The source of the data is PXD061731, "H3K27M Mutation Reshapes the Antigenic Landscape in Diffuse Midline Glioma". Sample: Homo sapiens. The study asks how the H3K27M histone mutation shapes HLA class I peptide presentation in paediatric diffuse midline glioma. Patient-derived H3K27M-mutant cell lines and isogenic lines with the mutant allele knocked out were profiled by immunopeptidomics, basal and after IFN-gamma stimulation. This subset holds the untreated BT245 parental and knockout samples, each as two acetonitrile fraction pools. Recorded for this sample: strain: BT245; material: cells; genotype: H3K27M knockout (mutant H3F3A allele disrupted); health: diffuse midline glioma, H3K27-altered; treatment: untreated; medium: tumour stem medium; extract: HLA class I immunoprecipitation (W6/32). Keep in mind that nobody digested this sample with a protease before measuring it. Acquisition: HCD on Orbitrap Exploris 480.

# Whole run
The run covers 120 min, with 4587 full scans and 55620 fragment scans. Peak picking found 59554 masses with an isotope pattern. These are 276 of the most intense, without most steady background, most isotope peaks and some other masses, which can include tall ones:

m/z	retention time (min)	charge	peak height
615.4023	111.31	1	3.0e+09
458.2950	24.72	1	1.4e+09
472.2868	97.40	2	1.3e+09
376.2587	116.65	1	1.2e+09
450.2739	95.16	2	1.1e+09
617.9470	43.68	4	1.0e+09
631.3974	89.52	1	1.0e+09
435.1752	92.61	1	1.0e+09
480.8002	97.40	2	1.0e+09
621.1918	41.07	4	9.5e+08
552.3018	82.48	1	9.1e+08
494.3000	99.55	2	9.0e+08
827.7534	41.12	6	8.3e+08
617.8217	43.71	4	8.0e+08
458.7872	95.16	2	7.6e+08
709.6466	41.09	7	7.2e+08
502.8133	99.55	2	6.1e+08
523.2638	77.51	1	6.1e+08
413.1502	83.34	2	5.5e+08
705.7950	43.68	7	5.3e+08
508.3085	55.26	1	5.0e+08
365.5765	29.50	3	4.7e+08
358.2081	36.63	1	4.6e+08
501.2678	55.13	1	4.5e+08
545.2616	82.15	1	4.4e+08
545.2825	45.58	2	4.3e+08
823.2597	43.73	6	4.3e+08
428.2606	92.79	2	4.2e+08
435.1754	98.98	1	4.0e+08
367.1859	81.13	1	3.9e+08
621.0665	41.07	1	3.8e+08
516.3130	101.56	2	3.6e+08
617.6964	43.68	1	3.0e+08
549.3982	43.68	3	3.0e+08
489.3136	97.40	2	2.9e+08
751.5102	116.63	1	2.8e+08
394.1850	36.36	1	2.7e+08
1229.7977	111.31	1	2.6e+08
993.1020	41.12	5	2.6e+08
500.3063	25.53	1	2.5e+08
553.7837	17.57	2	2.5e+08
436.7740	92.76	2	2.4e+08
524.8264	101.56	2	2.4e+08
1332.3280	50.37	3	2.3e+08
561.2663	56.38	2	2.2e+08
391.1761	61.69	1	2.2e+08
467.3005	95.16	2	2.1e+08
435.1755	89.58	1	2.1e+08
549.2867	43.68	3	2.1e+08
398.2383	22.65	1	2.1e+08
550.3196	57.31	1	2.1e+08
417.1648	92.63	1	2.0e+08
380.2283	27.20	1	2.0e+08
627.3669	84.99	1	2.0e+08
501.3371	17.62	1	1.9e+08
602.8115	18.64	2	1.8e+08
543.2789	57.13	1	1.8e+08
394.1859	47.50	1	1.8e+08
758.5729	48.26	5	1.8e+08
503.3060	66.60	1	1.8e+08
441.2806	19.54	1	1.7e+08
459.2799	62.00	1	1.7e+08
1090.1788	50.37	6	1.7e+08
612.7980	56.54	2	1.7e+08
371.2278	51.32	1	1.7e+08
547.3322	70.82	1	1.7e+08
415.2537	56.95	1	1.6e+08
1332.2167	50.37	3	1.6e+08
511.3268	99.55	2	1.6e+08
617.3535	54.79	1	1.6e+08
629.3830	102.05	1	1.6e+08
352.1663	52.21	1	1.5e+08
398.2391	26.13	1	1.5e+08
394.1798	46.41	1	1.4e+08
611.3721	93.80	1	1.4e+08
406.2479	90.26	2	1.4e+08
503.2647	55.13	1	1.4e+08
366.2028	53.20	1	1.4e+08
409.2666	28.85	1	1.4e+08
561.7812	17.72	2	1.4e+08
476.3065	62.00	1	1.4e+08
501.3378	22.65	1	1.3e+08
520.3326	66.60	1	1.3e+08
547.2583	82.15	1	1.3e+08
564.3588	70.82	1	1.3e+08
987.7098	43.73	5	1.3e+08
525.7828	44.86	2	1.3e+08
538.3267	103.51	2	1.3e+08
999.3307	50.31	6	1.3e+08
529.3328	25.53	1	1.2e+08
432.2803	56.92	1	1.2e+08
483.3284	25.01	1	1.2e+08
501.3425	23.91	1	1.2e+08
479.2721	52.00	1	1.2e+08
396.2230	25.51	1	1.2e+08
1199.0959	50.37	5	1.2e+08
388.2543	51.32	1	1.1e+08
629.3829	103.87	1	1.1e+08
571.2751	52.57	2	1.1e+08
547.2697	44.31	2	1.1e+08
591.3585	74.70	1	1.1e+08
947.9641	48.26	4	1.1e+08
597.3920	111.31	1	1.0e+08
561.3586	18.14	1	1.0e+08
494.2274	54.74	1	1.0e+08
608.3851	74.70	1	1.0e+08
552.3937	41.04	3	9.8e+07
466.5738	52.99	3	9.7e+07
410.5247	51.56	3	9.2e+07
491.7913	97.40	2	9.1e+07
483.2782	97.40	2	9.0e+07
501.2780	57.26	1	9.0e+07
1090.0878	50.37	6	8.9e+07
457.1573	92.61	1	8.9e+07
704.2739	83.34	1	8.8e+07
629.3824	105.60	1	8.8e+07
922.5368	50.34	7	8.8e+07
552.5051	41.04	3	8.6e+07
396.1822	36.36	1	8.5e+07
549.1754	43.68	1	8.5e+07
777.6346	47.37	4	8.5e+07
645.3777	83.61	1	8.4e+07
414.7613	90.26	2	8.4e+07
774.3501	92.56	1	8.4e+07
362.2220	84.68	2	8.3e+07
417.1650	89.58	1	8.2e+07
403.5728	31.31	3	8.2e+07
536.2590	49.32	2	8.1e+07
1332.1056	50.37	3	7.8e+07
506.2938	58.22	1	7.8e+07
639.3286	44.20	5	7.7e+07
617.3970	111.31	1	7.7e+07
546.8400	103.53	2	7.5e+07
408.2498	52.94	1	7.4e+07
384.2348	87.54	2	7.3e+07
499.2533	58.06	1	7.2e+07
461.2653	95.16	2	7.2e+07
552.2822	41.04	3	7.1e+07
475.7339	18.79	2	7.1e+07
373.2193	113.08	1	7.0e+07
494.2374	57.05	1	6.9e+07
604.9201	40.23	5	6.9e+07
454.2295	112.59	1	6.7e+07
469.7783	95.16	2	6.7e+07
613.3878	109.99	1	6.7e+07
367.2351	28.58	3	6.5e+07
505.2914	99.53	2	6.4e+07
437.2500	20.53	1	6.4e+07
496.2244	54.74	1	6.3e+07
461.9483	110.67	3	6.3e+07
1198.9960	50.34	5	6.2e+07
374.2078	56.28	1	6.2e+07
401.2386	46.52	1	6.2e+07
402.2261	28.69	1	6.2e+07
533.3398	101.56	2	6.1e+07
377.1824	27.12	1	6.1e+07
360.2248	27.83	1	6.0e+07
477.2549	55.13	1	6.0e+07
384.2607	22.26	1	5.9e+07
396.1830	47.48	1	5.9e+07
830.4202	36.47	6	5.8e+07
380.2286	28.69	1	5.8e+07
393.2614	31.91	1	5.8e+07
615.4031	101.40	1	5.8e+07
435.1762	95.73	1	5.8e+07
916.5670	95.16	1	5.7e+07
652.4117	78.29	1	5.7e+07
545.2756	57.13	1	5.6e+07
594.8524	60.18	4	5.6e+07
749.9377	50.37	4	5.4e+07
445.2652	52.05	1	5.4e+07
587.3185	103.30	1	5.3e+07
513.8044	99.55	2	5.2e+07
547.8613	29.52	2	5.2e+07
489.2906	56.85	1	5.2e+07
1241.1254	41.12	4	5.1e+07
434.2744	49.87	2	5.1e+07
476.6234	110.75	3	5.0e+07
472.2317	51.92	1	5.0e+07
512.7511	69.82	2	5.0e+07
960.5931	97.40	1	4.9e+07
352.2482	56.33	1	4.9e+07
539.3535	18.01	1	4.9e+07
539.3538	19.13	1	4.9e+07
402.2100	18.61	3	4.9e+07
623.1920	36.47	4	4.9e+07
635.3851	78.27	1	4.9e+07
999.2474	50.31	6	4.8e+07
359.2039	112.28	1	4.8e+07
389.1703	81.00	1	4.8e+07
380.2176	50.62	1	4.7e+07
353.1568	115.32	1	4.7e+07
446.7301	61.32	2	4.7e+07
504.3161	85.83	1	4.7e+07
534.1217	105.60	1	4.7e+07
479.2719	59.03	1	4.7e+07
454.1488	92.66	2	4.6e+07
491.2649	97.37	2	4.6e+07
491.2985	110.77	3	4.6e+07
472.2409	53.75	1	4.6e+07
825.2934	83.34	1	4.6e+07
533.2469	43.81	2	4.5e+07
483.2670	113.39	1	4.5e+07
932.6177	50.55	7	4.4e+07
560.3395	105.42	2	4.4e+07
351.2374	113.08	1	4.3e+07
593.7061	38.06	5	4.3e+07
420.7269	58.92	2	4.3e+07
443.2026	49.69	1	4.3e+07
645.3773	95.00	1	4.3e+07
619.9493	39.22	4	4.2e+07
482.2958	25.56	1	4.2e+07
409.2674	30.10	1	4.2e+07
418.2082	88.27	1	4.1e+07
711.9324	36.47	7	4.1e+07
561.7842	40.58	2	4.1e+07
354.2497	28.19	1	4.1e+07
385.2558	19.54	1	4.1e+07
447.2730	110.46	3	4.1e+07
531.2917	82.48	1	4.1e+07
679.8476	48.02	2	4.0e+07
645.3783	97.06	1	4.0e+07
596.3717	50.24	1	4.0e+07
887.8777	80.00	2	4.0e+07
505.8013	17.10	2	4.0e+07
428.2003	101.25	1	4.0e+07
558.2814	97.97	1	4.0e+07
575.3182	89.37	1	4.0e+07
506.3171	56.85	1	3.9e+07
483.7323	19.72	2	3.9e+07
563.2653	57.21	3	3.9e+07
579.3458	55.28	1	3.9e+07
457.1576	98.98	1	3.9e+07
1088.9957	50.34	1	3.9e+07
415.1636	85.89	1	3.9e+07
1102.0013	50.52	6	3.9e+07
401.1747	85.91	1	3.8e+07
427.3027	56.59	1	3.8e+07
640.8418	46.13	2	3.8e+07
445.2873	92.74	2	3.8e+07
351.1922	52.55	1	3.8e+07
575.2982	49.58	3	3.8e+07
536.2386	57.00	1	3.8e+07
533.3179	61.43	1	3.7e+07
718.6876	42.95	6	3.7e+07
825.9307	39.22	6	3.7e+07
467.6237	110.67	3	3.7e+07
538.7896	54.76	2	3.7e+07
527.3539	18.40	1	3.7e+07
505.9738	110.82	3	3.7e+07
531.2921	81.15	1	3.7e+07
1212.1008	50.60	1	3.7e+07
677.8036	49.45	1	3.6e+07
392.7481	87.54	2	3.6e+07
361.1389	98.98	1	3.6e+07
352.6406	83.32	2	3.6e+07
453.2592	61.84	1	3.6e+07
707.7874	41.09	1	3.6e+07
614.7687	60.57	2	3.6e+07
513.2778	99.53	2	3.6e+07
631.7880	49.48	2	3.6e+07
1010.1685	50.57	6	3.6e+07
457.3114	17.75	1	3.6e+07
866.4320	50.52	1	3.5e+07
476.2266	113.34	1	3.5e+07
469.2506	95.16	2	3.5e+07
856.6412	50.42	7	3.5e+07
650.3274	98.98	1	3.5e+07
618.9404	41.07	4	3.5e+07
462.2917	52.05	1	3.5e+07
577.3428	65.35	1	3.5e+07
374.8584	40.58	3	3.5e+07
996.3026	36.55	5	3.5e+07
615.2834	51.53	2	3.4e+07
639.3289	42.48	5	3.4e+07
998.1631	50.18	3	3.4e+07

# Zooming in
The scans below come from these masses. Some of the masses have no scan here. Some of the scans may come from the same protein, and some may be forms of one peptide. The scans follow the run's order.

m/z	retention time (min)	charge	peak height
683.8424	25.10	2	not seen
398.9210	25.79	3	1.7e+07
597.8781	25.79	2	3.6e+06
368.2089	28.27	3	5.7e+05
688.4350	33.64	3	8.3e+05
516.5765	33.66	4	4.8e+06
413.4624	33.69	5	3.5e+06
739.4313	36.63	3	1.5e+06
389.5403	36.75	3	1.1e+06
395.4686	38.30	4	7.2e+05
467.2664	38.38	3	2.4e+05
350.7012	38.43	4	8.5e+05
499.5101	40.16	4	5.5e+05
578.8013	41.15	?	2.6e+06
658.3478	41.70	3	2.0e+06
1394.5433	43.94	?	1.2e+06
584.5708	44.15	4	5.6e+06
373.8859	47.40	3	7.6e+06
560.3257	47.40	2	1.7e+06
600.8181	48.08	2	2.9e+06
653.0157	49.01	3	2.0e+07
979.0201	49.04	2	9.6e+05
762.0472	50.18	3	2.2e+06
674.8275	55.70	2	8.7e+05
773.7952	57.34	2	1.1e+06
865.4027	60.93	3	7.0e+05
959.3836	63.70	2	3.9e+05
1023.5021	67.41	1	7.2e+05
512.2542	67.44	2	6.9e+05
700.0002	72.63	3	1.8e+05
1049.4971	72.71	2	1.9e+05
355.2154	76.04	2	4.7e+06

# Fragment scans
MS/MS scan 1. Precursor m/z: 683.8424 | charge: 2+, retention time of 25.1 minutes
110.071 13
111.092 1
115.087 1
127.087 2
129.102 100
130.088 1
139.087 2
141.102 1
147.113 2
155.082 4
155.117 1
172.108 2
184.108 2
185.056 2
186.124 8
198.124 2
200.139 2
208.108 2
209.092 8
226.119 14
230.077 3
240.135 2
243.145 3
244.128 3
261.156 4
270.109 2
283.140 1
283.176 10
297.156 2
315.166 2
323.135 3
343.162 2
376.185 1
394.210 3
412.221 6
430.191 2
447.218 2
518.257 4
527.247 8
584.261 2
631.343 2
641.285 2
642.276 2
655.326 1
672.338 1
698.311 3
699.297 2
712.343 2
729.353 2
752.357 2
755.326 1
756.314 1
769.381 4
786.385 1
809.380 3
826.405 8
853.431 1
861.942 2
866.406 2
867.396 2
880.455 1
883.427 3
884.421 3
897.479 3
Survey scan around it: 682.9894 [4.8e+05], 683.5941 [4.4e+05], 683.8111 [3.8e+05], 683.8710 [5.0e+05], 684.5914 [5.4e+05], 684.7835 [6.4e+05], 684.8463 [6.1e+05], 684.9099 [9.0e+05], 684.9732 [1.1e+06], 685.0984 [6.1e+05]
Best candidate: KGSSGPTGPKGEAGH, 0.55 or FITFENPADAKN, 0.15
The evidence is split between these peptides.
Protein: Collagen alpha-1(V) chain (COL5A1, P20908), if the peptide is right
Peaks accounted for (best match): 110.071 [immonium H], 186.124 [b2], 343.162 [b4-NH3], 376.185 [b9-H2O(2+)], 672.338 [b8], 752.357 [y8], 769.381 [b9], 853.431 [y9], 880.455 [b10-NH3], 897.479 [b10]

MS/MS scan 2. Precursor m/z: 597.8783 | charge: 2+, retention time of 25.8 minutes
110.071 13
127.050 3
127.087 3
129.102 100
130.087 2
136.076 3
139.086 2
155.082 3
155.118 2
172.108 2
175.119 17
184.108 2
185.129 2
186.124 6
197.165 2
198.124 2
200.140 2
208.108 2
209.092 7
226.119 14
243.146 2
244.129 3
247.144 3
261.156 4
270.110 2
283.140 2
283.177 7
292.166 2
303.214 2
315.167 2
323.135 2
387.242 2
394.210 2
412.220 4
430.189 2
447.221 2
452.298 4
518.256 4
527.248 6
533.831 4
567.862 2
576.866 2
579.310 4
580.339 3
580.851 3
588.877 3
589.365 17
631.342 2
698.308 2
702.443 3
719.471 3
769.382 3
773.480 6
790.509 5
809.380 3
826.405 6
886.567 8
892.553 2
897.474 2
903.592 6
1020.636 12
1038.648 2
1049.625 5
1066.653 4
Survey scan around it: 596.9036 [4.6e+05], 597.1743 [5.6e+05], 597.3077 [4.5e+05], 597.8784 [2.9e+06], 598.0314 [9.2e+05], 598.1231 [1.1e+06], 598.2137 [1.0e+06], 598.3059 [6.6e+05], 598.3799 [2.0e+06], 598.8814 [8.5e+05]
Best candidate: KYLAFLRKR, 0.99
Protein: Large ribosomal subunit protein uL13 (RPL13A, P40429)
Peaks accounted for: 136.076 [immonium Y], 175.119 [y1], 292.166 [b2], 303.214 [y2], 387.242 [b3-H2O], 452.298 [y7(2+)], 533.831 [y8(2+)], 588.877 [p-H2O(2+)], 589.365 [p-NH3(2+)], 702.443 [y5-NH3], 719.471 [y5], 773.480 [y6-NH3], 790.509 [y6], 886.567 [y7-NH3], 903.592 [y7], 1020.636 [b8], 1049.625 [y8-NH3], 1066.653 [y8]

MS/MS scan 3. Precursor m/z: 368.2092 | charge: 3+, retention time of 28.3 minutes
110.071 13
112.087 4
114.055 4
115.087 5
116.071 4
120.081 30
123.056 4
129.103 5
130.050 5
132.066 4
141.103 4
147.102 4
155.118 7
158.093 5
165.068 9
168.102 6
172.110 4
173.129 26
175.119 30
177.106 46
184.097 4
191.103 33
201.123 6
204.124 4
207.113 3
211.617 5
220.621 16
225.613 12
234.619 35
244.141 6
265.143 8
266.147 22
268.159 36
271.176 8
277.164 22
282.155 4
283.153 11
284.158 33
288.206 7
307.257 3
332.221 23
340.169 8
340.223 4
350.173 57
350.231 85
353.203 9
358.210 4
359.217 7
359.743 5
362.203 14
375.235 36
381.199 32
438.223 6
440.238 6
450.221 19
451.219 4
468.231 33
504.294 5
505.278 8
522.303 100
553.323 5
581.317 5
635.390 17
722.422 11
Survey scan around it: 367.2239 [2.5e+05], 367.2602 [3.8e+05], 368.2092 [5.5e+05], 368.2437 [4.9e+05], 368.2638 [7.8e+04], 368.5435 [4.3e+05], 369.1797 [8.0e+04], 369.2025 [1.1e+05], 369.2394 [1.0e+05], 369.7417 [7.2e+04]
Best candidate: RSHSIFSIR, 0.99
Protein: Kinesin-like protein KIF20A (KIF20A, O95235)
Peaks accounted for: 110.071 [immonium H], 112.087 [immonium R-NH3], 120.081 [immonium F], 158.093 [y1-NH3], 173.129 [int. SI-CO], 175.119 [y1], 191.103 [b3(2+)], 201.123 [int. SI], 225.613 [b4-H2O(2+)], 234.619 [b4(2+)], 244.141 [b2], 271.176 [y2-NH3], 282.155 [b5-H2O(2+)], 288.206 [y2], 353.203 [a3], 358.210 [y3-NH3], 362.203 [p-H2O(3+)], 375.235 [y3], 381.199 [b3], 440.238 [a4], 450.221 [b4-H2O], 468.231 [b4], 504.294 [y4-H2O], 505.278 [y4-NH3], 522.303 [y4], 553.323 [a5], 581.317 [b5], 635.390 [y5], 722.422 [y6]

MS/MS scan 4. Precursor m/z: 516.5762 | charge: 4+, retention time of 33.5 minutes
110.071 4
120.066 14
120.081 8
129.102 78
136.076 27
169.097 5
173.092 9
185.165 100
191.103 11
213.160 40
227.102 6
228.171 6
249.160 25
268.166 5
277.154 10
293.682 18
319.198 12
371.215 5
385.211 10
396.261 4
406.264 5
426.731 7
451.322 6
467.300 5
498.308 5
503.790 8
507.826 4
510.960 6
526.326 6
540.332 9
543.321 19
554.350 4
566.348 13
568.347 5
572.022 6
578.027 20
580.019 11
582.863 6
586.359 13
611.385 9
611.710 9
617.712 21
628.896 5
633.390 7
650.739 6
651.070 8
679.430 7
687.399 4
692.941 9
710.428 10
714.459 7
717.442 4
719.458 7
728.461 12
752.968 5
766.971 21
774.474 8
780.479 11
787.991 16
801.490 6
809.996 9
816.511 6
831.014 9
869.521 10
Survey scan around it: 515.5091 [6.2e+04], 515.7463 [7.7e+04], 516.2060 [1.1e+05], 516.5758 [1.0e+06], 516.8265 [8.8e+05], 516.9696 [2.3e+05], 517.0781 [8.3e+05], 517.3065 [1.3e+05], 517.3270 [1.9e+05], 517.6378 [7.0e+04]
Best candidate: IVLYFKLRSKKTPAVKAT, 0.99
Protein: ATP synthase F(0) complex subunit k, mitochondrial (ATP5MK, Q96IX5)
Peaks accounted for: 120.066 [y1], 120.081 [immonium F], 136.076 [immonium Y], 169.097 [int. PA], 173.092 [y2-H2O], 185.165 [a2], 191.103 [y2], 213.160 [b2], 228.171 [int. VK], 249.160 [int. LY-CO], 268.166 [int. PAV], 277.154 [int. LY], 293.682 [y6(2+)], 319.198 [y3], 396.261 [int. PAVK], 467.300 [int. PAVKA], 568.347 [y6-H2O], 580.019 [y15(3+)], 586.359 [y6], 617.712 [y16(3+)], 650.739 [y17(3+)], 651.070 [y17(3+) 13C], 687.399 [y7], 714.459 [y13(2+)], 787.991 [b13(2+)], 869.521 [y15(2+)]

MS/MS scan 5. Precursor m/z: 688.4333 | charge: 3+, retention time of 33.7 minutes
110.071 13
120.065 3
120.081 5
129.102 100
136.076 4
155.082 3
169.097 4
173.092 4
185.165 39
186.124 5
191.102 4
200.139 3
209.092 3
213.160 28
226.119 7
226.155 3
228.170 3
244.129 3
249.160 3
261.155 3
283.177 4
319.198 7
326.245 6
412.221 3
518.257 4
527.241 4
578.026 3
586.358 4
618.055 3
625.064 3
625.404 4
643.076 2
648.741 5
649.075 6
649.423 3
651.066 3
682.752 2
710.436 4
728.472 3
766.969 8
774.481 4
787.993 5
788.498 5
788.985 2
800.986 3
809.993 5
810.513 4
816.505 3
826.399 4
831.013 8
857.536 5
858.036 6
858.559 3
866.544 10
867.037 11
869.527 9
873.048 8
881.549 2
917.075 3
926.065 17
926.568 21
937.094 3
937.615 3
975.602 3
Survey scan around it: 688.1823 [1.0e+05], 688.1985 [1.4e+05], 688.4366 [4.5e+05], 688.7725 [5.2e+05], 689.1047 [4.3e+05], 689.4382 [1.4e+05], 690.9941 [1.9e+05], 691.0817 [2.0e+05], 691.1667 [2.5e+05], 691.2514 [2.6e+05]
Same neutral mass as scan 4, at another charge and at about the same time. Shared peaks include scan 4's b2, b13(2+), y1, y2, y3, y6 and y15(2+).
Best candidate: IVLYFKLRSKKTPAVKAT, 0.90
Protein: ATP synthase F(0) complex subunit k, mitochondrial (ATP5MK, Q96IX5)
Peaks accounted for: 120.065 [y1], 120.081 [immonium F], 136.076 [immonium Y], 173.092 [y2-H2O], 185.165 [a2], 191.102 [y2], 213.160 [b2], 319.198 [y3], 326.245 [b3], 586.358 [y6], 682.752 [p-NH3(3+)], 787.993 [b13(2+)], 788.498 [b13(2+) 13C], 869.527 [y15(2+)], 873.048 [b15(2+)], 926.065 [y16(2+)], 926.568 [y9-NH3], 937.094 [b16(2+)], 975.602 [y17(2+)]

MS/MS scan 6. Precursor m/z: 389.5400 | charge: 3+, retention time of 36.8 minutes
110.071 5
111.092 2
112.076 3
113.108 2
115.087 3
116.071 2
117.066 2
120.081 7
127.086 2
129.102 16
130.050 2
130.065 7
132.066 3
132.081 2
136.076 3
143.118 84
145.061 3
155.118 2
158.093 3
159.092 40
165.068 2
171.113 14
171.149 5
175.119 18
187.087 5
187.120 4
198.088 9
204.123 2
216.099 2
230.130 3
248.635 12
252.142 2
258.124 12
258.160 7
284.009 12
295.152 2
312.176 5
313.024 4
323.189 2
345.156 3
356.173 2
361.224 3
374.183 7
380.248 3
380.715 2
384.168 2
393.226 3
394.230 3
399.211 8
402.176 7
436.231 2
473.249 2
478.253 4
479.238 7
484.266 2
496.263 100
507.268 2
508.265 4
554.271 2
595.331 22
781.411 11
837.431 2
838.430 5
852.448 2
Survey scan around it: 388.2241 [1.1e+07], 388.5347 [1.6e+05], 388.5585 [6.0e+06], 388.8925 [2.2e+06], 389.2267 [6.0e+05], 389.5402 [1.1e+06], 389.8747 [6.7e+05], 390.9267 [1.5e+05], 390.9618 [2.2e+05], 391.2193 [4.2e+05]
Best candidate: GLGSAWVPSHR, 0.99
Protein: Inverted formin-2 (INF2, Q27J81)
Peaks accounted for: 110.071 [immonium H], 117.066 [int. GS-CO], 143.118 [a2], 145.061 [int. GS], 158.093 [y1-NH3], 159.092 [immonium W], 171.113 [b2], 175.119 [y1], 198.088 [int. GSA-H2O], 216.099 [int. GSA], 230.130 [int. AW-CO], 248.635 [y4(2+)], 258.124 [int. AW], 295.152 [y2-NH3], 312.176 [y2], 345.156 [int. SAW], 399.211 [y3], 402.176 [int. GSAW], 478.253 [y4-H2O], 479.238 [y4-NH3], 496.263 [y4], 554.271 [b6-H2O], 595.331 [y5], 781.411 [y6], 837.431 [b9-H2O], 852.448 [y7]

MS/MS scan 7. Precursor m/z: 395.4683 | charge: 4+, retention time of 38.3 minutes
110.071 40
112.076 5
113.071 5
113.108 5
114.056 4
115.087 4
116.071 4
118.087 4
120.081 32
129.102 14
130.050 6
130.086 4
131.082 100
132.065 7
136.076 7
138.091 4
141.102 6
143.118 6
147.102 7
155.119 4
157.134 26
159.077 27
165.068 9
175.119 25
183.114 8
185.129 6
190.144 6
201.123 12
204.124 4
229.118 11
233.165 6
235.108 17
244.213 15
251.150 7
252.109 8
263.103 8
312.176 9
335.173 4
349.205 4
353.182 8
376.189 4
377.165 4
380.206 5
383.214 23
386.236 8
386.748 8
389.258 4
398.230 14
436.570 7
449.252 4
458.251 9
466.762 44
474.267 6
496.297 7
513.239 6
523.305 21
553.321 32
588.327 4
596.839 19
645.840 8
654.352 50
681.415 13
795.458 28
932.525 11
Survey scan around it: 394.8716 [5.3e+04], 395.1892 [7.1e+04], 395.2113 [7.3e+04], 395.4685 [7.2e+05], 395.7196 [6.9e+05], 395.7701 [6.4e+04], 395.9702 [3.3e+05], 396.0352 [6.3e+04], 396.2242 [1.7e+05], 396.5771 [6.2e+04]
Best candidate: SALDFLHNKGIAHR, 0.99
Protein: MAP kinase-interacting serine/threonine-protein kinase 2 (MKNK2, Q9HBH9)
Peaks accounted for: 110.071 [immonium H], 120.081 [immonium F], 131.082 [a2], 157.134 [int. AL-CO], 159.077 [b2], 175.119 [y1], 185.129 [int. AL], 201.123 [int. LD-CO], 229.118 [int. LD], 235.108 [int. DF-CO], 251.150 [int. LH], 252.109 [int. HN], 263.103 [int. DF], 312.176 [y2], 349.205 [y9(3+)], 376.189 [int. LDF], 380.206 [int. HNK], 383.214 [y3], 398.230 [y7(2+)], 436.570 [y11(3+)], 458.251 [y8-NH3(2+)], 466.762 [y8(2+)], 474.267 [y12(3+)], 496.297 [y4], 523.305 [y9(2+)], 553.321 [y5], 588.327 [y10-NH3(2+)], 596.839 [y10(2+)], 645.840 [y11-NH3(2+)], 654.352 [y11(2+)], 681.415 [y6], 795.458 [y7], 932.525 [y8]

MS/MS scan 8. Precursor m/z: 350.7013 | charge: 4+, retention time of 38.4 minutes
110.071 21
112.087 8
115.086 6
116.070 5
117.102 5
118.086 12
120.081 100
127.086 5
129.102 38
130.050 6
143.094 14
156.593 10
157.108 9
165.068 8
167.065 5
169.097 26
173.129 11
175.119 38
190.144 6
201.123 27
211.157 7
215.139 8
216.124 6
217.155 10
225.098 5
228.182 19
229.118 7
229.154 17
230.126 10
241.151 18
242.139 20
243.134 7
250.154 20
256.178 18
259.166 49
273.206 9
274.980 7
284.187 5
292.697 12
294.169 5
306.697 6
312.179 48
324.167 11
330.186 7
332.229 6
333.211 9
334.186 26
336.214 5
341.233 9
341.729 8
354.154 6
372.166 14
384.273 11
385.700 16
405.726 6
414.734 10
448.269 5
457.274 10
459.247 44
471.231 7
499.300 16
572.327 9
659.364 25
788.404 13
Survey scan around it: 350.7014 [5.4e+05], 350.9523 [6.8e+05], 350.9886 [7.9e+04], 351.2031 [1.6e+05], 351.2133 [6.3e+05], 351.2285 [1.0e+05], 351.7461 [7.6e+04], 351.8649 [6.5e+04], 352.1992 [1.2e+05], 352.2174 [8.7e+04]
Best candidate: RVKDLESLFHR, 0.99
Protein: Lamin-B2 (LMNB2, Q03252)
Peaks accounted for: 110.071 [immonium H], 112.087 [immonium R-NH3], 120.081 [b2-NH3(2+)], 156.593 [y2(2+)], 157.108 [y1-H2O], 173.129 [int. SL-CO], 175.119 [y1], 201.123 [int. SL], 215.139 [int. LE-CO], 228.182 [a2], 229.118 [int. DL], 230.126 [y3(2+)], 241.151 [b4-H2O(2+)], 243.134 [int. LE], 250.154 [b4(2+)], 256.178 [b2], 294.169 [y2-H2O], 306.697 [b5(2+)], 312.179 [y2], 330.186 [y5(2+)], 384.273 [b3], 385.700 [y6-H2O(2+)], 405.726 [b7-H2O(2+)], 414.734 [b7(2+)], 459.247 [y3], 499.300 [b4], 572.327 [y4], 659.364 [y5], 788.404 [y6]

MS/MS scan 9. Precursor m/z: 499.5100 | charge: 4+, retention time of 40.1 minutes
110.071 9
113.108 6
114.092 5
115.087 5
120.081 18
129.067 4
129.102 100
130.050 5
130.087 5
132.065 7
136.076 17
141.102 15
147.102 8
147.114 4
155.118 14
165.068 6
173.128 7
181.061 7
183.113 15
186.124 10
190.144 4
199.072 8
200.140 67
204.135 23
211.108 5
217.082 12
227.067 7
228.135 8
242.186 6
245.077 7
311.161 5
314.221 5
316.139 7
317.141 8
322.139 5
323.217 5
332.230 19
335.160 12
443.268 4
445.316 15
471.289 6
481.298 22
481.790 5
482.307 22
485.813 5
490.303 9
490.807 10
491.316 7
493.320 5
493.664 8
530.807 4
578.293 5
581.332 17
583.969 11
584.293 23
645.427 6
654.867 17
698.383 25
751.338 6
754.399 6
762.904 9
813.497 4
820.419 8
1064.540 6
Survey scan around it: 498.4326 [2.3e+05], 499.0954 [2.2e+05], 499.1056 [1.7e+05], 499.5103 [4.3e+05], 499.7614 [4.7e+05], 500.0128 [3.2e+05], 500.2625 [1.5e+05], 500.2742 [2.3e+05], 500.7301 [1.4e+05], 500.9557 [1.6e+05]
Best candidate: NLQDESFTRGSDSLIKGK, 0.99
Protein: Prohibitin-2 (PHB2, Q99623)
Peaks accounted for: 120.081 [immonium F], 129.102 [y1-H2O], 130.087 [y1-NH3], 147.114 [y1], 186.124 [y2-H2O], 200.140 [a2], 204.135 [y2], 211.108 [b2-NH3], 228.135 [b2], 314.221 [y3-H2O], 323.217 [y6(2+)], 332.230 [y3], 445.316 [y4], 530.807 [y10(2+)], 581.332 [y11(2+)], 645.427 [y6], 654.867 [y12(2+)], 698.383 [y13(2+)], 754.399 [y14-NH3(2+)], 762.904 [y14(2+)], 820.419 [y15(2+)]

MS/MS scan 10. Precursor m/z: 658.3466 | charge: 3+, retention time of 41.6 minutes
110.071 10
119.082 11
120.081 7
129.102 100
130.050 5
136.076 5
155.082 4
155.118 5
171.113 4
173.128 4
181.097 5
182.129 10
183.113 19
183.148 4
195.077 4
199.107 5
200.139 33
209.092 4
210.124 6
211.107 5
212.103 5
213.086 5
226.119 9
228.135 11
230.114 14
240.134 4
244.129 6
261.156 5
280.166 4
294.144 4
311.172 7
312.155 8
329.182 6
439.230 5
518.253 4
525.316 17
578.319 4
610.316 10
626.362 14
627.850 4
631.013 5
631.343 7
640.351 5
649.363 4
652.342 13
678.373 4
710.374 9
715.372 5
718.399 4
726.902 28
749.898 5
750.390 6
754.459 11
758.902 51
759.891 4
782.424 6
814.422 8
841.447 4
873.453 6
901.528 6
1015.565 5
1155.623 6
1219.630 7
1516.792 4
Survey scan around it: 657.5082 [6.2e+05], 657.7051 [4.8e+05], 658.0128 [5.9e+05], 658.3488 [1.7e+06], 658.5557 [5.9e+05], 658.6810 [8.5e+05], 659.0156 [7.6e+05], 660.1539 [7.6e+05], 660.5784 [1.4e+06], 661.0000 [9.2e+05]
Best candidate: QVTQPTVGM[Oxidation]NFKTPRGPV, 0.99
Protein: Small ribosomal subunit protein eS17 (RPS17, P08708)
Peaks accounted for: 120.081 [immonium F], 155.082 [int. GP], 171.113 [int. PT-CO], 181.097 [int. PT-H2O], 199.107 [int. PT], 200.139 [a2], 210.124 [b2-H2O], 211.107 [b2-NH3], 212.103 [int. TQ-H2O], 226.119 [int. QP], 228.135 [b2], 230.114 [int. TQ], 311.172 [b3-H2O], 312.155 [b3-NH3], 329.182 [b3], 439.230 [b4-H2O], 525.316 [y5], 578.319 [y11-CH4SO(2+)], 610.316 [y11(2+)], 626.362 [y6], 652.342 [p-H2O(3+)], 678.373 [y13-CH4SO(2+)], 710.374 [y13(2+)], 726.902 [y14-CH4SO(2+)], 749.898 [y14-H2O(2+)], 750.390 [y14-NH3(2+)], 754.459 [y7], 758.902 [y14(2+)], 814.422 [y15-NH3(2+)], 873.453 [y16(2+)], 901.528 [y8], 1015.565 [y9], 1155.623 [y11-CH4SO], 1219.630 [y11], 1516.792 [y14]

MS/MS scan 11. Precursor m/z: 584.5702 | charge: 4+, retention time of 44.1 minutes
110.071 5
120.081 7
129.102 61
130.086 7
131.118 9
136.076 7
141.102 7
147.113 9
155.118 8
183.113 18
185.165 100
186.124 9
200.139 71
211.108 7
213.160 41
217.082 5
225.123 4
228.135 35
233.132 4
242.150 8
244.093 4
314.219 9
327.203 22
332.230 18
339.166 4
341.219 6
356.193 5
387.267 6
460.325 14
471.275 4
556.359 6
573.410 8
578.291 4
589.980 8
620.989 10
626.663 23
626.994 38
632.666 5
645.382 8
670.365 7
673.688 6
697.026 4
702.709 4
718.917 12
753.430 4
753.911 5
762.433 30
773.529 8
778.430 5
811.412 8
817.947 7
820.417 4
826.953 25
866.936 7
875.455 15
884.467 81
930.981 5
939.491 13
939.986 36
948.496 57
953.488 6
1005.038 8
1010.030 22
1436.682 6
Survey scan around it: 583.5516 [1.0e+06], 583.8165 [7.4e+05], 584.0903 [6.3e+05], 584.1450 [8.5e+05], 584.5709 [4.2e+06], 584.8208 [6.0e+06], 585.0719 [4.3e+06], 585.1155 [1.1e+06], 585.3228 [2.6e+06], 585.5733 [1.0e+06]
Best candidate: VLNLQDESFTRGSDSLIKGKK, 0.99
Protein: Prohibitin-2 (PHB2, Q99623)
Peaks accounted for: 120.081 [immonium F], 129.102 [y1-H2O], 130.086 [y1-NH3], 147.113 [y1], 185.165 [a2], 186.124 [int. KG], 200.139 [int. LN-CO], 213.160 [b2], 217.082 [int. ES], 228.135 [int. LN], 242.150 [int. LQ], 244.093 [int. QD], 314.219 [y3-H2O], 327.203 [b3], 332.230 [y3], 341.219 [int. LNL], 356.193 [int. NLQ], 387.267 [y7(2+)], 460.325 [y4], 573.410 [y5], 589.980 [y16(3+)], 632.666 [y17(3+)], 645.382 [y12(2+)], 670.365 [y18(3+)], 718.917 [y13(2+)], 753.430 [y14-H2O(2+)], 762.433 [y14(2+)], 773.529 [y7], 817.947 [y15-H2O(2+)], 826.953 [y15(2+)], 875.455 [y16-H2O(2+)], 884.467 [y16(2+)], 939.491 [y17-H2O(2+)], 939.986 [y17-NH3(2+)], 948.496 [y17(2+)], 1005.038 [y18(2+)]

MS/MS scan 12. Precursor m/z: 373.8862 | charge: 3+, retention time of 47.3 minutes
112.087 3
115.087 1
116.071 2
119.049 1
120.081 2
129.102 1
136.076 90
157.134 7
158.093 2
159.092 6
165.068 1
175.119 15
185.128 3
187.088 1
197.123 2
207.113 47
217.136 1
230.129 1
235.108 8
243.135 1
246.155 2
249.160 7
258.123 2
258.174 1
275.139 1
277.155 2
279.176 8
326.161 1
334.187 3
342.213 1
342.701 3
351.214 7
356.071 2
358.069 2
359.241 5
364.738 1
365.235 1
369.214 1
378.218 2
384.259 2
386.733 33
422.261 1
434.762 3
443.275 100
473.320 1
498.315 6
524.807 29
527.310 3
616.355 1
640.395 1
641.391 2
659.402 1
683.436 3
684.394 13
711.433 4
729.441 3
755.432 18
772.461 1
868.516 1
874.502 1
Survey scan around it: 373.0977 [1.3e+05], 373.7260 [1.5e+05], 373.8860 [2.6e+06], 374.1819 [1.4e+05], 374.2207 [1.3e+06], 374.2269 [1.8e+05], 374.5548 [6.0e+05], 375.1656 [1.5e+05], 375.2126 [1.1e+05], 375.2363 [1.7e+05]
Best candidate: AYLAWRLAR, 0.99
Protein: Enoyl-CoA delta isomerase 2 (ECI2, O75521)
Peaks accounted for: 112.087 [immonium R-NH3], 136.076 [immonium Y], 157.134 [int. LA-CO], 158.093 [y1-NH3], 159.092 [immonium W], 175.119 [y1], 185.128 [int. LA], 207.113 [a2], 230.129 [int. AW-CO], 235.108 [b2], 246.155 [y2], 249.160 [int. YL-CO], 258.123 [int. AW], 258.174 [y4(2+)], 277.155 [int. YL], 342.213 [y3-NH3], 342.701 [y5-NH3(2+)], 351.214 [y5(2+)], 359.241 [y3], 378.218 [y6-NH3(2+)], 386.733 [y6(2+)], 434.762 [y7-NH3(2+)], 443.275 [y7(2+)], 498.315 [y4-NH3], 524.807 [y8(2+)], 527.310 [int. LAWR], 684.394 [y5-NH3], 755.432 [y6-NH3], 772.461 [y6], 868.516 [y7-NH3], 874.502 [b7]

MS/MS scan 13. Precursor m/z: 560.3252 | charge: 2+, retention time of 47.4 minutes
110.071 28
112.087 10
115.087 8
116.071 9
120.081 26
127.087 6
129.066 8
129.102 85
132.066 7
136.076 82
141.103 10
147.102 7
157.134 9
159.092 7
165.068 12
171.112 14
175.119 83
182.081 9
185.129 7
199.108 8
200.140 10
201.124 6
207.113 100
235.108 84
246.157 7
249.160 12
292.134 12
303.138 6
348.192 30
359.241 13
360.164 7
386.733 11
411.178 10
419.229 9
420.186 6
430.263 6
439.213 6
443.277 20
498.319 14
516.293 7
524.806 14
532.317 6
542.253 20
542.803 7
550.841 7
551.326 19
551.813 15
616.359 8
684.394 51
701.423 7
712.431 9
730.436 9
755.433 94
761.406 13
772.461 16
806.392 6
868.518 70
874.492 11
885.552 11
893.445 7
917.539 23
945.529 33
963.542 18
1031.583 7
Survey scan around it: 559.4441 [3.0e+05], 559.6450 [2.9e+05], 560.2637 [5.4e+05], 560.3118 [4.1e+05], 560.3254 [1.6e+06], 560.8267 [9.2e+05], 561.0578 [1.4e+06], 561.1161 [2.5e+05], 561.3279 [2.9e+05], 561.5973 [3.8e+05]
Same neutral mass as scan 12, in a different charge state and at about the same time. The peaks in common include that scan's b7, y1, y2, y3, y6, y6(2+), y7(2+) and y8(2+).
Best candidate: AYLAWRLAR, 0.99
Protein: Enoyl-CoA delta isomerase 2 (ECI2, O75521)
Peaks accounted for: 112.087 [immonium R-NH3], 136.076 [immonium Y], 157.134 [int. LA-CO], 159.092 [immonium W], 175.119 [y1], 185.129 [int. LA], 207.113 [a2], 235.108 [b2], 246.157 [y2], 348.192 [b3], 359.241 [y3], 386.733 [y6(2+)], 419.229 [b4], 443.277 [y7(2+)], 498.319 [y4-NH3], 516.293 [y8-NH3(2+)], 524.806 [y8(2+)], 551.326 [p-H2O(2+)], 551.813 [p-NH3(2+)], 684.394 [y5-NH3], 701.423 [y5], 755.433 [y6-NH3], 761.406 [b6], 772.461 [y6], 868.518 [y7-NH3], 874.492 [b7], 885.552 [y7], 917.539 [a8], 945.529 [b8], 1031.583 [y8-NH3]

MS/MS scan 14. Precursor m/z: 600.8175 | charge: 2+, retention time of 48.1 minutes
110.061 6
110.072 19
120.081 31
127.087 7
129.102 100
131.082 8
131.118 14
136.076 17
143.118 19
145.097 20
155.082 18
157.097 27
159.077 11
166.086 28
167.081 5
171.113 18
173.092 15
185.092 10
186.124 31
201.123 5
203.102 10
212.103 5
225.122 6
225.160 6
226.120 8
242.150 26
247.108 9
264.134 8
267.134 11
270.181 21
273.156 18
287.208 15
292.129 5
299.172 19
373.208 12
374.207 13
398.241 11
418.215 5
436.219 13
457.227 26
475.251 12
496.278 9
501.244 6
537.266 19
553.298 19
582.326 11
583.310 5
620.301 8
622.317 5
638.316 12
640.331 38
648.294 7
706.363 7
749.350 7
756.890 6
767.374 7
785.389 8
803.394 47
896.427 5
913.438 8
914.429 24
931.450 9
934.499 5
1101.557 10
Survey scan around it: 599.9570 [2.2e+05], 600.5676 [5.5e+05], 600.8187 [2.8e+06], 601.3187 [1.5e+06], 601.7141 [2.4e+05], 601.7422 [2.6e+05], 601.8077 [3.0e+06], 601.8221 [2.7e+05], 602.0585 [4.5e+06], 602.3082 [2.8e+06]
Best candidate: VGLQYSGKTTF, 0.99
Protein: ADP-ribosylation factor-like protein 8A (ARL8A, Q96BM9) (or a close relative)
Peaks accounted for: 120.081 [immonium F], 129.102 [a2], 136.076 [immonium Y], 143.118 [int. GL-CO], 157.097 [b2], 166.086 [y1], 171.113 [int. GL], 185.092 [int. TT-H2O], 186.124 [int. GK], 203.102 [int. TT], 242.150 [int. LQ], 264.134 [int. QY-CO], 267.134 [y2], 270.181 [b3], 273.156 [int. SGK], 292.129 [int. QY], 299.172 [int. GLQ], 374.207 [int. SGKT], 398.241 [b4], 436.219 [int. YSGK], 457.227 [y8-H2O(2+)], 496.278 [y4], 553.298 [y5], 622.317 [y6-H2O], 640.331 [y6], 785.389 [y7-H2O], 803.394 [y7], 913.438 [y8-H2O], 914.429 [y8-NH3], 931.450 [y8], 934.499 [b9], 1101.557 [y10]

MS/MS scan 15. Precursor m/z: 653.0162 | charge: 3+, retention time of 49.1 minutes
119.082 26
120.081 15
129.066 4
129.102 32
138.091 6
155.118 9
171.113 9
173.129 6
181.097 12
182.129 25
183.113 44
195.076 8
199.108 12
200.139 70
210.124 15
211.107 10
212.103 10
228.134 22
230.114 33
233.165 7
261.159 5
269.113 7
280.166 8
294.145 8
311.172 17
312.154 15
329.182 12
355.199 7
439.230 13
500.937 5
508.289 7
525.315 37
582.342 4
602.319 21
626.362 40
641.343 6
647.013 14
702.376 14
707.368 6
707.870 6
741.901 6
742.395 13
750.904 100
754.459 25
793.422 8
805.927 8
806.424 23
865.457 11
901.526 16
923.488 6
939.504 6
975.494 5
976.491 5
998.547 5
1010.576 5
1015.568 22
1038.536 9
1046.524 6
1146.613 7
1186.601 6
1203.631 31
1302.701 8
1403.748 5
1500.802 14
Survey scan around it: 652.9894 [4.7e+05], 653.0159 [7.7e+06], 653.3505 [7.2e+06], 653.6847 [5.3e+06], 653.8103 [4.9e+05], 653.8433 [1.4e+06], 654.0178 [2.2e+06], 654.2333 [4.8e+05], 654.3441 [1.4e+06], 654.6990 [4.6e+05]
Compared with scan 10, this peptide measures about 15.99 Da lighter. Shared peaks include that scan's b2, b3, y5, y6, y7, y8 and y9. Shifted by that mass, divided by the ion's charge: that scan's y11 to 1203.631, y11(2+) to 602.319, y13(2+) to 702.376, y14 to 1500.802, y14(2+) to 750.904.
Best candidate: QVTQPTVGMNFKTPRGPV, 0.99
Protein: Small ribosomal subunit protein eS17 (RPS17, P08708)
Peaks accounted for: 120.081 [immonium F], 171.113 [int. PT-CO], 181.097 [int. PT-H2O], 199.108 [int. PT], 200.139 [a2], 210.124 [b2-H2O], 211.107 [b2-NH3], 212.103 [int. TQ-H2O], 228.134 [b2], 230.114 [int. TQ], 311.172 [b3-H2O], 312.154 [b3-NH3], 329.182 [b3], 355.199 [int. PTVG], 439.230 [b4-H2O], 508.289 [y9(2+)], 525.315 [y5], 602.319 [y11(2+)], 626.362 [y6], 647.013 [p-H2O(3+)], 702.376 [y13(2+)], 741.901 [y14-H2O(2+)], 742.395 [y14-NH3(2+)], 750.904 [y14(2+)], 754.459 [y7], 793.422 [b8-H2O], 805.927 [y15-H2O(2+)], 806.424 [y15-NH3(2+)], 865.457 [y16(2+)], 901.526 [y8], 998.547 [y9-NH3], 1015.568 [y9], 1146.613 [y10], 1186.601 [y11-NH3], 1203.631 [y11], 1302.701 [y12], 1403.748 [y13], 1500.802 [y14]

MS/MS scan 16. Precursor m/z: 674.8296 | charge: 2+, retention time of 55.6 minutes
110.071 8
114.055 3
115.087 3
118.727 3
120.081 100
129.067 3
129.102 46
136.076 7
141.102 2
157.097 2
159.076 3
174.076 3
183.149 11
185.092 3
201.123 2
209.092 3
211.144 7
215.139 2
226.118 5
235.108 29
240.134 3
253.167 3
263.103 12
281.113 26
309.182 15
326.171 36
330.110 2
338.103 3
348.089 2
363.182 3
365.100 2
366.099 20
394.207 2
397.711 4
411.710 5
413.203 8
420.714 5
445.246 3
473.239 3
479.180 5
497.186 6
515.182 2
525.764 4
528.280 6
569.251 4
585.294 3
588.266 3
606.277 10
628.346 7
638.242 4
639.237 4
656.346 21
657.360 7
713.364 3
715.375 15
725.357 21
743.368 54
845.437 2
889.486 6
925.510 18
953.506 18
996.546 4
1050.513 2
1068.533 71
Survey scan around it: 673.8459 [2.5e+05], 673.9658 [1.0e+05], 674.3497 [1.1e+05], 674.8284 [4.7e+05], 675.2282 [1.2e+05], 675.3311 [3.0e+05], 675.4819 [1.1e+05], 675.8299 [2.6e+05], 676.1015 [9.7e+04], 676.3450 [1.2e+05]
Best candidate: LREEGASPLDFD, 0.90
Protein: Vesicle-fusing ATPase (NSF, P46459)
Peaks accounted for: 120.081 [immonium F], 129.067 [int. GA], 157.097 [int. SP-CO], 159.076 [int. AS], 183.149 [int. PL-CO], 185.092 [int. SP], 211.144 [int. PL], 253.167 [b2-NH3], 263.103 [y2-H2O], 281.113 [y2], 326.171 [int. PLD], 363.182 [b7-H2O(2+)], 411.710 [b8-H2O(2+)], 413.203 [int. SPLD], 420.714 [b8(2+)], 473.239 [int. PLDF], 525.764 [b10-H2O(2+)], 528.280 [b4], 585.294 [b5], 588.266 [y5-H2O], 606.277 [y5], 715.375 [a7], 725.357 [b7-H2O], 743.368 [b7], 925.510 [a9], 953.506 [b9], 1050.513 [b10-H2O], 1068.533 [b10]

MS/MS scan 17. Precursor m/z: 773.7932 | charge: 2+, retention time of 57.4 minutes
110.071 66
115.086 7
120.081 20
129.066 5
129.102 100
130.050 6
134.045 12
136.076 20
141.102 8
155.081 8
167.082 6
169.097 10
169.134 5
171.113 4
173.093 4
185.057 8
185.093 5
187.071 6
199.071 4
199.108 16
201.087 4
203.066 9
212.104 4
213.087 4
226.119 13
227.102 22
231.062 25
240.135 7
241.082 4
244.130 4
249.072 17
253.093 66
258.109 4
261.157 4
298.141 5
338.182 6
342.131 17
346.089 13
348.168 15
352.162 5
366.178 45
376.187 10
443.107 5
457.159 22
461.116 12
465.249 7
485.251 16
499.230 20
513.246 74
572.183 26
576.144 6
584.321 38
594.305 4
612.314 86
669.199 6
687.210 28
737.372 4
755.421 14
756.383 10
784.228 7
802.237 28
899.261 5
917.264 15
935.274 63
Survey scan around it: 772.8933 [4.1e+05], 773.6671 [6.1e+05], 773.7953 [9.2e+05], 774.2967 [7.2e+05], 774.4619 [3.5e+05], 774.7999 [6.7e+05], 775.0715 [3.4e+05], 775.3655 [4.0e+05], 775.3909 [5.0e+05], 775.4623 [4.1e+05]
Best candidate: HDIFVPEDDDDDD, 0.99
Protein: Essential MCU regulator, mitochondrial (SMDT1, Q9H4I9)
Peaks accounted for: 110.071 [immonium H], 120.081 [immonium F], 134.045 [y1], 199.108 [int. PE-CO], 227.102 [int. PE], 231.062 [y2-H2O], 249.072 [y2], 253.093 [b2], 338.182 [a3], 342.131 [int. PED], 346.089 [y3-H2O], 348.168 [b3-H2O], 366.178 [b3], 376.187 [int. DIF], 457.159 [int. PEDD], 461.116 [y4-H2O], 485.251 [a4], 513.246 [b4], 572.183 [int. PEDDD], 576.144 [y5-H2O], 584.321 [a5], 594.305 [b5-H2O], 612.314 [b5], 687.210 [int. PEDDDD], 917.264 [y8-H2O], 935.274 [y8]

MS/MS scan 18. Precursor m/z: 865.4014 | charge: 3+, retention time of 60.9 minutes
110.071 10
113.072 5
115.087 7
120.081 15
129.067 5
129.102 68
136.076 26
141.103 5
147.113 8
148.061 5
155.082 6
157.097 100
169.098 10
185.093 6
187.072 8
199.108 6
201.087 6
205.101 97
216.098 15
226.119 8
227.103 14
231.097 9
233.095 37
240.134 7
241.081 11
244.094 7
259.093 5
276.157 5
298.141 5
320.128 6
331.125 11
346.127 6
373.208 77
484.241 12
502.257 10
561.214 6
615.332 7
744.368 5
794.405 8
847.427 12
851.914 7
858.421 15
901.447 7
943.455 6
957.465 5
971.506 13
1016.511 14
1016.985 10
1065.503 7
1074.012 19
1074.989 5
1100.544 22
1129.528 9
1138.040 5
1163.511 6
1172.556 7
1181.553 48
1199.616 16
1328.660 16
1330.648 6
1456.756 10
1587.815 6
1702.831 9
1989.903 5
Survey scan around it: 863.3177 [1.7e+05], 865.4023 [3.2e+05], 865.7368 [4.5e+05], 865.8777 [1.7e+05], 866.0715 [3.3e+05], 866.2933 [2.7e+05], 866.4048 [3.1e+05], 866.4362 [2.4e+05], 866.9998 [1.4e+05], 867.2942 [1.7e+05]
Best candidate: TMSQDTEVDMKEVELNELEPEK, 0.99
Protein: Amino acid transporter heavy chain SLC3A2 (SLC3A2, P08195)
Peaks accounted for: 129.102 [y1-H2O], 147.113 [y1], 199.108 [int. EP-CO], 205.101 [a2], 216.098 [int. SQ], 227.103 [int. EP], 231.097 [int. TE], 233.095 [b2], 244.094 [int. QD], 276.157 [y2], 320.128 [b3], 331.125 [int. SQD], 346.127 [int. DTE], 373.208 [y3], 484.241 [y4-H2O], 502.257 [y4], 615.332 [y5], 744.368 [y6], 794.405 [y13(2+)], 851.914 [y14(2+)], 858.421 [y7], 901.447 [y15(2+)], 957.465 [y16-NH3(2+)], 971.506 [y8], 1065.503 [y18-NH3(2+)], 1074.012 [y18(2+)], 1100.544 [y9], 1129.528 [y19-NH3(2+)], 1138.040 [y19(2+)], 1172.556 [y20-H2O(2+)], 1181.553 [y20(2+)], 1199.616 [y10], 1328.660 [y11], 1456.756 [y12], 1587.815 [y13], 1702.831 [y14]

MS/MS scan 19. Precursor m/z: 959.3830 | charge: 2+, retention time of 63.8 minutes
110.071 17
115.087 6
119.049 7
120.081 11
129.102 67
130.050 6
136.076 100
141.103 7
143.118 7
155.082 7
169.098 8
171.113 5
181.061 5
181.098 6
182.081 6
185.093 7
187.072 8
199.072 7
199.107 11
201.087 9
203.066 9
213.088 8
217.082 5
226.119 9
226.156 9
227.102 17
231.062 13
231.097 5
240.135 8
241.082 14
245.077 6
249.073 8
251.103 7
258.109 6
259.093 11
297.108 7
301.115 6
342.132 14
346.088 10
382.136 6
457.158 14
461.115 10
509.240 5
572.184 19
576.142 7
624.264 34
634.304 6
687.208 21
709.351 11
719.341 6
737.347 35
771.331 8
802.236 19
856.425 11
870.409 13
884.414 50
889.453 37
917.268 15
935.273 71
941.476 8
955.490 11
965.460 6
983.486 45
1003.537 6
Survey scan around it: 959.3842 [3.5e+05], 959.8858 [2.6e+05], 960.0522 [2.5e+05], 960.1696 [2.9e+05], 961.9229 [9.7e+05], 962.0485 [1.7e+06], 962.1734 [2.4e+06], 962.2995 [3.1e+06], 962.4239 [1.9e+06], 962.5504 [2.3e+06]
Relative to scan 17, this peptide measures about 371.18 Da heavier. Shared peaks include scan 17's y2 and y8. Shifted by that mass: that scan's b2 to 624.264 (b5 here), b3 to 737.347 (b6 here), b4 to 884.414 (b7 here), b5 to 983.486 (b8 here).
Best candidate: LEEHDIFVPEDDDDDD, 0.90
Protein: Essential MCU regulator, mitochondrial (SMDT1, Q9H4I9)
Peaks accounted for: 110.071 [immonium H], 120.081 [immonium F], 231.062 [y2-H2O], 249.073 [y2], 342.132 [int. PED], 346.088 [y3-H2O], 382.136 [int. EHD], 457.158 [int. PEDD], 461.115 [y4-H2O], 509.240 [b4], 572.184 [int. PEDDD], 576.142 [y5-H2O], 624.264 [b5], 687.208 [int. PEDDDD], 709.351 [a6], 719.341 [b6-H2O], 737.347 [b6], 856.425 [a7], 884.414 [b7], 917.268 [y8-H2O], 935.273 [y8], 955.490 [a8], 983.486 [b8]

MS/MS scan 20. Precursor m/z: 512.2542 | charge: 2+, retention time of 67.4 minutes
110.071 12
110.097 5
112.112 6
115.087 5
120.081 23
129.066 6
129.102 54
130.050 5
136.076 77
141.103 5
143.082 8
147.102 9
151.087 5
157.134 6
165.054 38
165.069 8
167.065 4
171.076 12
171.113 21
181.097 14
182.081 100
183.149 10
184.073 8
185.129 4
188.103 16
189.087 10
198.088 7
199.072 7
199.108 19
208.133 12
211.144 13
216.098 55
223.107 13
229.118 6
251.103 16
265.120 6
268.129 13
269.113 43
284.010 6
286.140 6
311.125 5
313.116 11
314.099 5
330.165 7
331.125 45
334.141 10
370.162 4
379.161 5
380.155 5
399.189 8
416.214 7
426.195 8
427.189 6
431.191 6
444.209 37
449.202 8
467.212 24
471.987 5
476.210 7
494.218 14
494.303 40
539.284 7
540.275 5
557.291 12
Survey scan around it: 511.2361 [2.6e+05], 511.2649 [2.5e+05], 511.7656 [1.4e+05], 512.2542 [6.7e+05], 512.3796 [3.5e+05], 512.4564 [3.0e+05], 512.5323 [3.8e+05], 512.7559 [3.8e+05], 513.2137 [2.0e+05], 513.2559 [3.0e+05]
Best candidate: NTDLLPTSY, 0.99
Protein: Dermatan-sulfate epimerase-like protein (DSEL, Q8IZU8)
Peaks accounted for: 136.076 [immonium Y], 171.076 [int. TS-H2O], 171.113 [int. PT-CO], 181.097 [int. PT-H2O], 182.081 [y1], 183.149 [int. LP-CO], 188.103 [a2], 189.087 [int. TS], 198.088 [b2-H2O], 199.072 [b2-NH3], 199.108 [int. PT], 211.144 [int. LP], 216.098 [b2], 229.118 [int. DL], 251.103 [y2-H2O], 268.129 [int. PTS-H2O], 269.113 [y2], 286.140 [int. PTS], 313.116 [b3-H2O], 314.099 [b3-NH3], 330.165 [int. TDL], 331.125 [b3], 370.162 [y3], 416.214 [a4], 426.195 [b4-H2O], 444.209 [b4], 449.202 [y4-H2O], 467.212 [y4], 539.284 [b5-H2O], 557.291 [b5]

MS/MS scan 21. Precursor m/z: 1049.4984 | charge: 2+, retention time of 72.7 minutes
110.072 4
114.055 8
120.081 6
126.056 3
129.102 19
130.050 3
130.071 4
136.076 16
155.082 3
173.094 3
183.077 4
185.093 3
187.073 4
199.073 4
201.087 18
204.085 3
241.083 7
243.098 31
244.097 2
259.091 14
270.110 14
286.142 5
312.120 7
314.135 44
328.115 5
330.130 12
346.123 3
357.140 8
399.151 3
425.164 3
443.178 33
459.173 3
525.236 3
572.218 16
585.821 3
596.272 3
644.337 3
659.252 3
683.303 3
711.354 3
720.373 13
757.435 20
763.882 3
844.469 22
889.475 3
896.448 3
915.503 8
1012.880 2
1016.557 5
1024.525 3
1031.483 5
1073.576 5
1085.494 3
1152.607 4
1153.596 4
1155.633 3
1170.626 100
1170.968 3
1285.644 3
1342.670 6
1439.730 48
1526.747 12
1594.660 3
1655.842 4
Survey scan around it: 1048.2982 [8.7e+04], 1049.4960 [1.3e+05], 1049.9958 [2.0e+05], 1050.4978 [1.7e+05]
Best candidate: [Acetyl]-AEAEESPGDPGTASPRPLFAG, 0.99
Protein: Protein YIPF6 (YIPF6, Q96EC8)
Peaks accounted for: 114.055 [b1], 120.081 [immonium F], 155.082 [int. PG], 173.094 [int. TA], 183.077 [int. EA-H2O], 185.093 [int. SP], 201.087 [int. EA], 241.083 [int. EE-H2O], 243.098 [b2], 259.091 [int. EE], 270.110 [int. PGD], 286.142 [a3], 312.120 [int. EAE-H2O], 314.135 [b3], 328.115 [int. EES-H2O], 330.130 [int. EAE], 346.123 [int. EES], 357.140 [int. SPGD], 425.164 [b4-H2O], 443.178 [b4], 459.173 [int. EAEE], 572.218 [b5], 585.821 [y12(2+)], 659.252 [b6], 711.354 [y15-H2O(2+)], 720.373 [y15(2+)], 757.435 [y7], 763.882 [y16(2+)], 844.469 [y8], 915.503 [y9], 1016.557 [y10], 1073.576 [y11], 1152.607 [y12-H2O], 1153.596 [y12-NH3], 1170.626 [y12], 1285.644 [y13], 1342.670 [y14], 1439.730 [y15], 1526.747 [y16]

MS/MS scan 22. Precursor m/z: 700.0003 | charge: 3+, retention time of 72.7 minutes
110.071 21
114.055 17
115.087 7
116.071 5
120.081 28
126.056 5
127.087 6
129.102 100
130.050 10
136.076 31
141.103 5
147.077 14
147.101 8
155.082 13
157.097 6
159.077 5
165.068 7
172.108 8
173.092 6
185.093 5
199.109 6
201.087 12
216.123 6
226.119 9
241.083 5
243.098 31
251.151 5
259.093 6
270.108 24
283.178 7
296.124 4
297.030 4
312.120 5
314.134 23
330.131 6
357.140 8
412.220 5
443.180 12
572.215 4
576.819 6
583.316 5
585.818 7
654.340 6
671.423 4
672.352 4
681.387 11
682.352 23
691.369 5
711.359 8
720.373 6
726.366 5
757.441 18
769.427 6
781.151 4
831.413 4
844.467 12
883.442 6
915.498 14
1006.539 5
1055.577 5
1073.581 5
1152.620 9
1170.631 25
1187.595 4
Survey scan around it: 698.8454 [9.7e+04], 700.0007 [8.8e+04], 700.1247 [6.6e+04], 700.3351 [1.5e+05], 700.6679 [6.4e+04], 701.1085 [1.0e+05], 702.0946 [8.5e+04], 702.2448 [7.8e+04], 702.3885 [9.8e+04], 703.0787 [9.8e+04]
The same neutral mass as scan 21, at another charge and at about the same time. Shared peaks include scan 21's b5, y7, y8, y9, y11, y12, y12(2+) and y15(2+).
Best candidate: [Acetyl]-AEAEESPGDPGTASPRPLFAG, 0.99
Protein: Protein YIPF6 (YIPF6, Q96EC8)
Peaks accounted for: 114.055 [b1], 120.081 [immonium F], 147.077 [y2], 243.098 [b2], 270.108 [int. PGD], 296.124 [b3-H2O], 312.120 [int. EAE-H2O], 314.134 [b3], 330.131 [int. EAE], 357.140 [int. SPGD], 443.180 [b4], 572.215 [b5], 576.819 [y12-H2O(2+)], 585.818 [y12(2+)], 711.359 [y15-H2O(2+)], 720.373 [y15(2+)], 757.441 [y7], 844.467 [y8], 915.498 [y9], 1055.577 [y11-H2O], 1073.581 [y11], 1152.620 [y12-H2O], 1170.631 [y12]

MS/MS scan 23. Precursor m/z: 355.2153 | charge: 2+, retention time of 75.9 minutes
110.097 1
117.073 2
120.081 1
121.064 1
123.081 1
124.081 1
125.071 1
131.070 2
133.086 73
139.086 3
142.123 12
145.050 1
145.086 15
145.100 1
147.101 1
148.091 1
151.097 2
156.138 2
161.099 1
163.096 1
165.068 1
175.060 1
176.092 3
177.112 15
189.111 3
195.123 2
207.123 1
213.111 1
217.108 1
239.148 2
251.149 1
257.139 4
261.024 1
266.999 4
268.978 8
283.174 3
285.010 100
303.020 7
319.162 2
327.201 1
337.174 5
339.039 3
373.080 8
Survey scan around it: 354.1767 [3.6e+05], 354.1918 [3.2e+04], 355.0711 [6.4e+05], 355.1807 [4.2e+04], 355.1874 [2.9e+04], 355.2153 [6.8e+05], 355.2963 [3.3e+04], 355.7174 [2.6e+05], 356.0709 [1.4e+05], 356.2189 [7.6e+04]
Best candidate: unassigned

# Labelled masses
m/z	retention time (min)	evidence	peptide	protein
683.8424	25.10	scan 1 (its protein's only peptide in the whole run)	KGSSGPTGPKGEAGH (uncertain)	COL5A1, if the peptide is right (rests on one peptide)
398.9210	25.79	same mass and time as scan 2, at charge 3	KYLAFLRKR	RPL13A
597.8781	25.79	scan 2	KYLAFLRKR	RPL13A
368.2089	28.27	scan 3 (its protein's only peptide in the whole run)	RSHSIFSIR	KIF20A (rests on one peptide)
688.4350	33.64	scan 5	IVLYFKLRSKKTPAVKAT	ATP5MK
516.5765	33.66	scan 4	IVLYFKLRSKKTPAVKAT	ATP5MK
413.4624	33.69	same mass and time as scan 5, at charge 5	IVLYFKLRSKKTPAVKAT	ATP5MK
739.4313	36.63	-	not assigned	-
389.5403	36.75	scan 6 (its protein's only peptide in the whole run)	GLGSAWVPSHR	INF2 (rests on one peptide)
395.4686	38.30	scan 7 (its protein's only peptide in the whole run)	SALDFLHNKGIAHR	MKNK2 (rests on one peptide)
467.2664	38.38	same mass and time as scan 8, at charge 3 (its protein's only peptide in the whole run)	RVKDLESLFHR	LMNB2 (rests on one peptide)
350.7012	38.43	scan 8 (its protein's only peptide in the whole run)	RVKDLESLFHR	LMNB2 (rests on one peptide)
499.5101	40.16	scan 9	NLQDESFTRGSDSLIKGK	PHB2
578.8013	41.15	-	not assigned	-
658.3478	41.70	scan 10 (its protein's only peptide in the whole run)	QVTQPTVGM[Oxidation]NFKTPRGPV	RPS17 (rests on one peptide)
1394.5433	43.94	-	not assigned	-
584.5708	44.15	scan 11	VLNLQDESFTRGSDSLIKGKK	PHB2
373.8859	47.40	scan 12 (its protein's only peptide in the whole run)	AYLAWRLAR	ECI2 (rests on one peptide)
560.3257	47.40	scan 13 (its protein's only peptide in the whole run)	AYLAWRLAR	ECI2 (rests on one peptide)
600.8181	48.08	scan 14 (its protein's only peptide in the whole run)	VGLQYSGKTTF	ARL8A (or a close relative) (rests on one peptide)
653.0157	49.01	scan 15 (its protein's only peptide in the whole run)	QVTQPTVGMNFKTPRGPV	RPS17 (rests on one peptide)
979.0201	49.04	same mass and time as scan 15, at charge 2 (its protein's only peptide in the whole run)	QVTQPTVGMNFKTPRGPV	RPS17 (rests on one peptide)
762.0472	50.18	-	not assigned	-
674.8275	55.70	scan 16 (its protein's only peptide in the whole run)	LREEGASPLDFD	NSF (rests on one peptide)
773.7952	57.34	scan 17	HDIFVPEDDDDDD	SMDT1
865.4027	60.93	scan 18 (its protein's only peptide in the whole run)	TMSQDTEVDMKEVELNELEPEK	SLC3A2 (rests on one peptide)
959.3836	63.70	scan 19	LEEHDIFVPEDDDDDD	SMDT1
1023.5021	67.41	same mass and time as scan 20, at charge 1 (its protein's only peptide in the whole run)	NTDLLPTSY	DSEL (rests on one peptide)
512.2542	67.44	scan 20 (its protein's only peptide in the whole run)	NTDLLPTSY	DSEL (rests on one peptide)
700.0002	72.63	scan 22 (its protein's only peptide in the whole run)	[Acetyl]-AEAEESPGDPGTASPRPLFAG	YIPF6 (rests on one peptide)
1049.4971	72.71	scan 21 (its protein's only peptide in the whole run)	[Acetyl]-AEAEESPGDPGTASPRPLFAG	YIPF6 (rests on one peptide)
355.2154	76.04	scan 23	not assigned	-

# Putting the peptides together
- Scans 9 and 11: 2 peptides of Prohibitin-2 (PHB2, Q99623). These scans cover residues 279-299 of its 299 residues.
- Scans 17 and 19: 2 peptides of Essential MCU regulator, mitochondrial (SMDT1, Q9H4I9). These scans cover residues 92-107 of its 107 residues.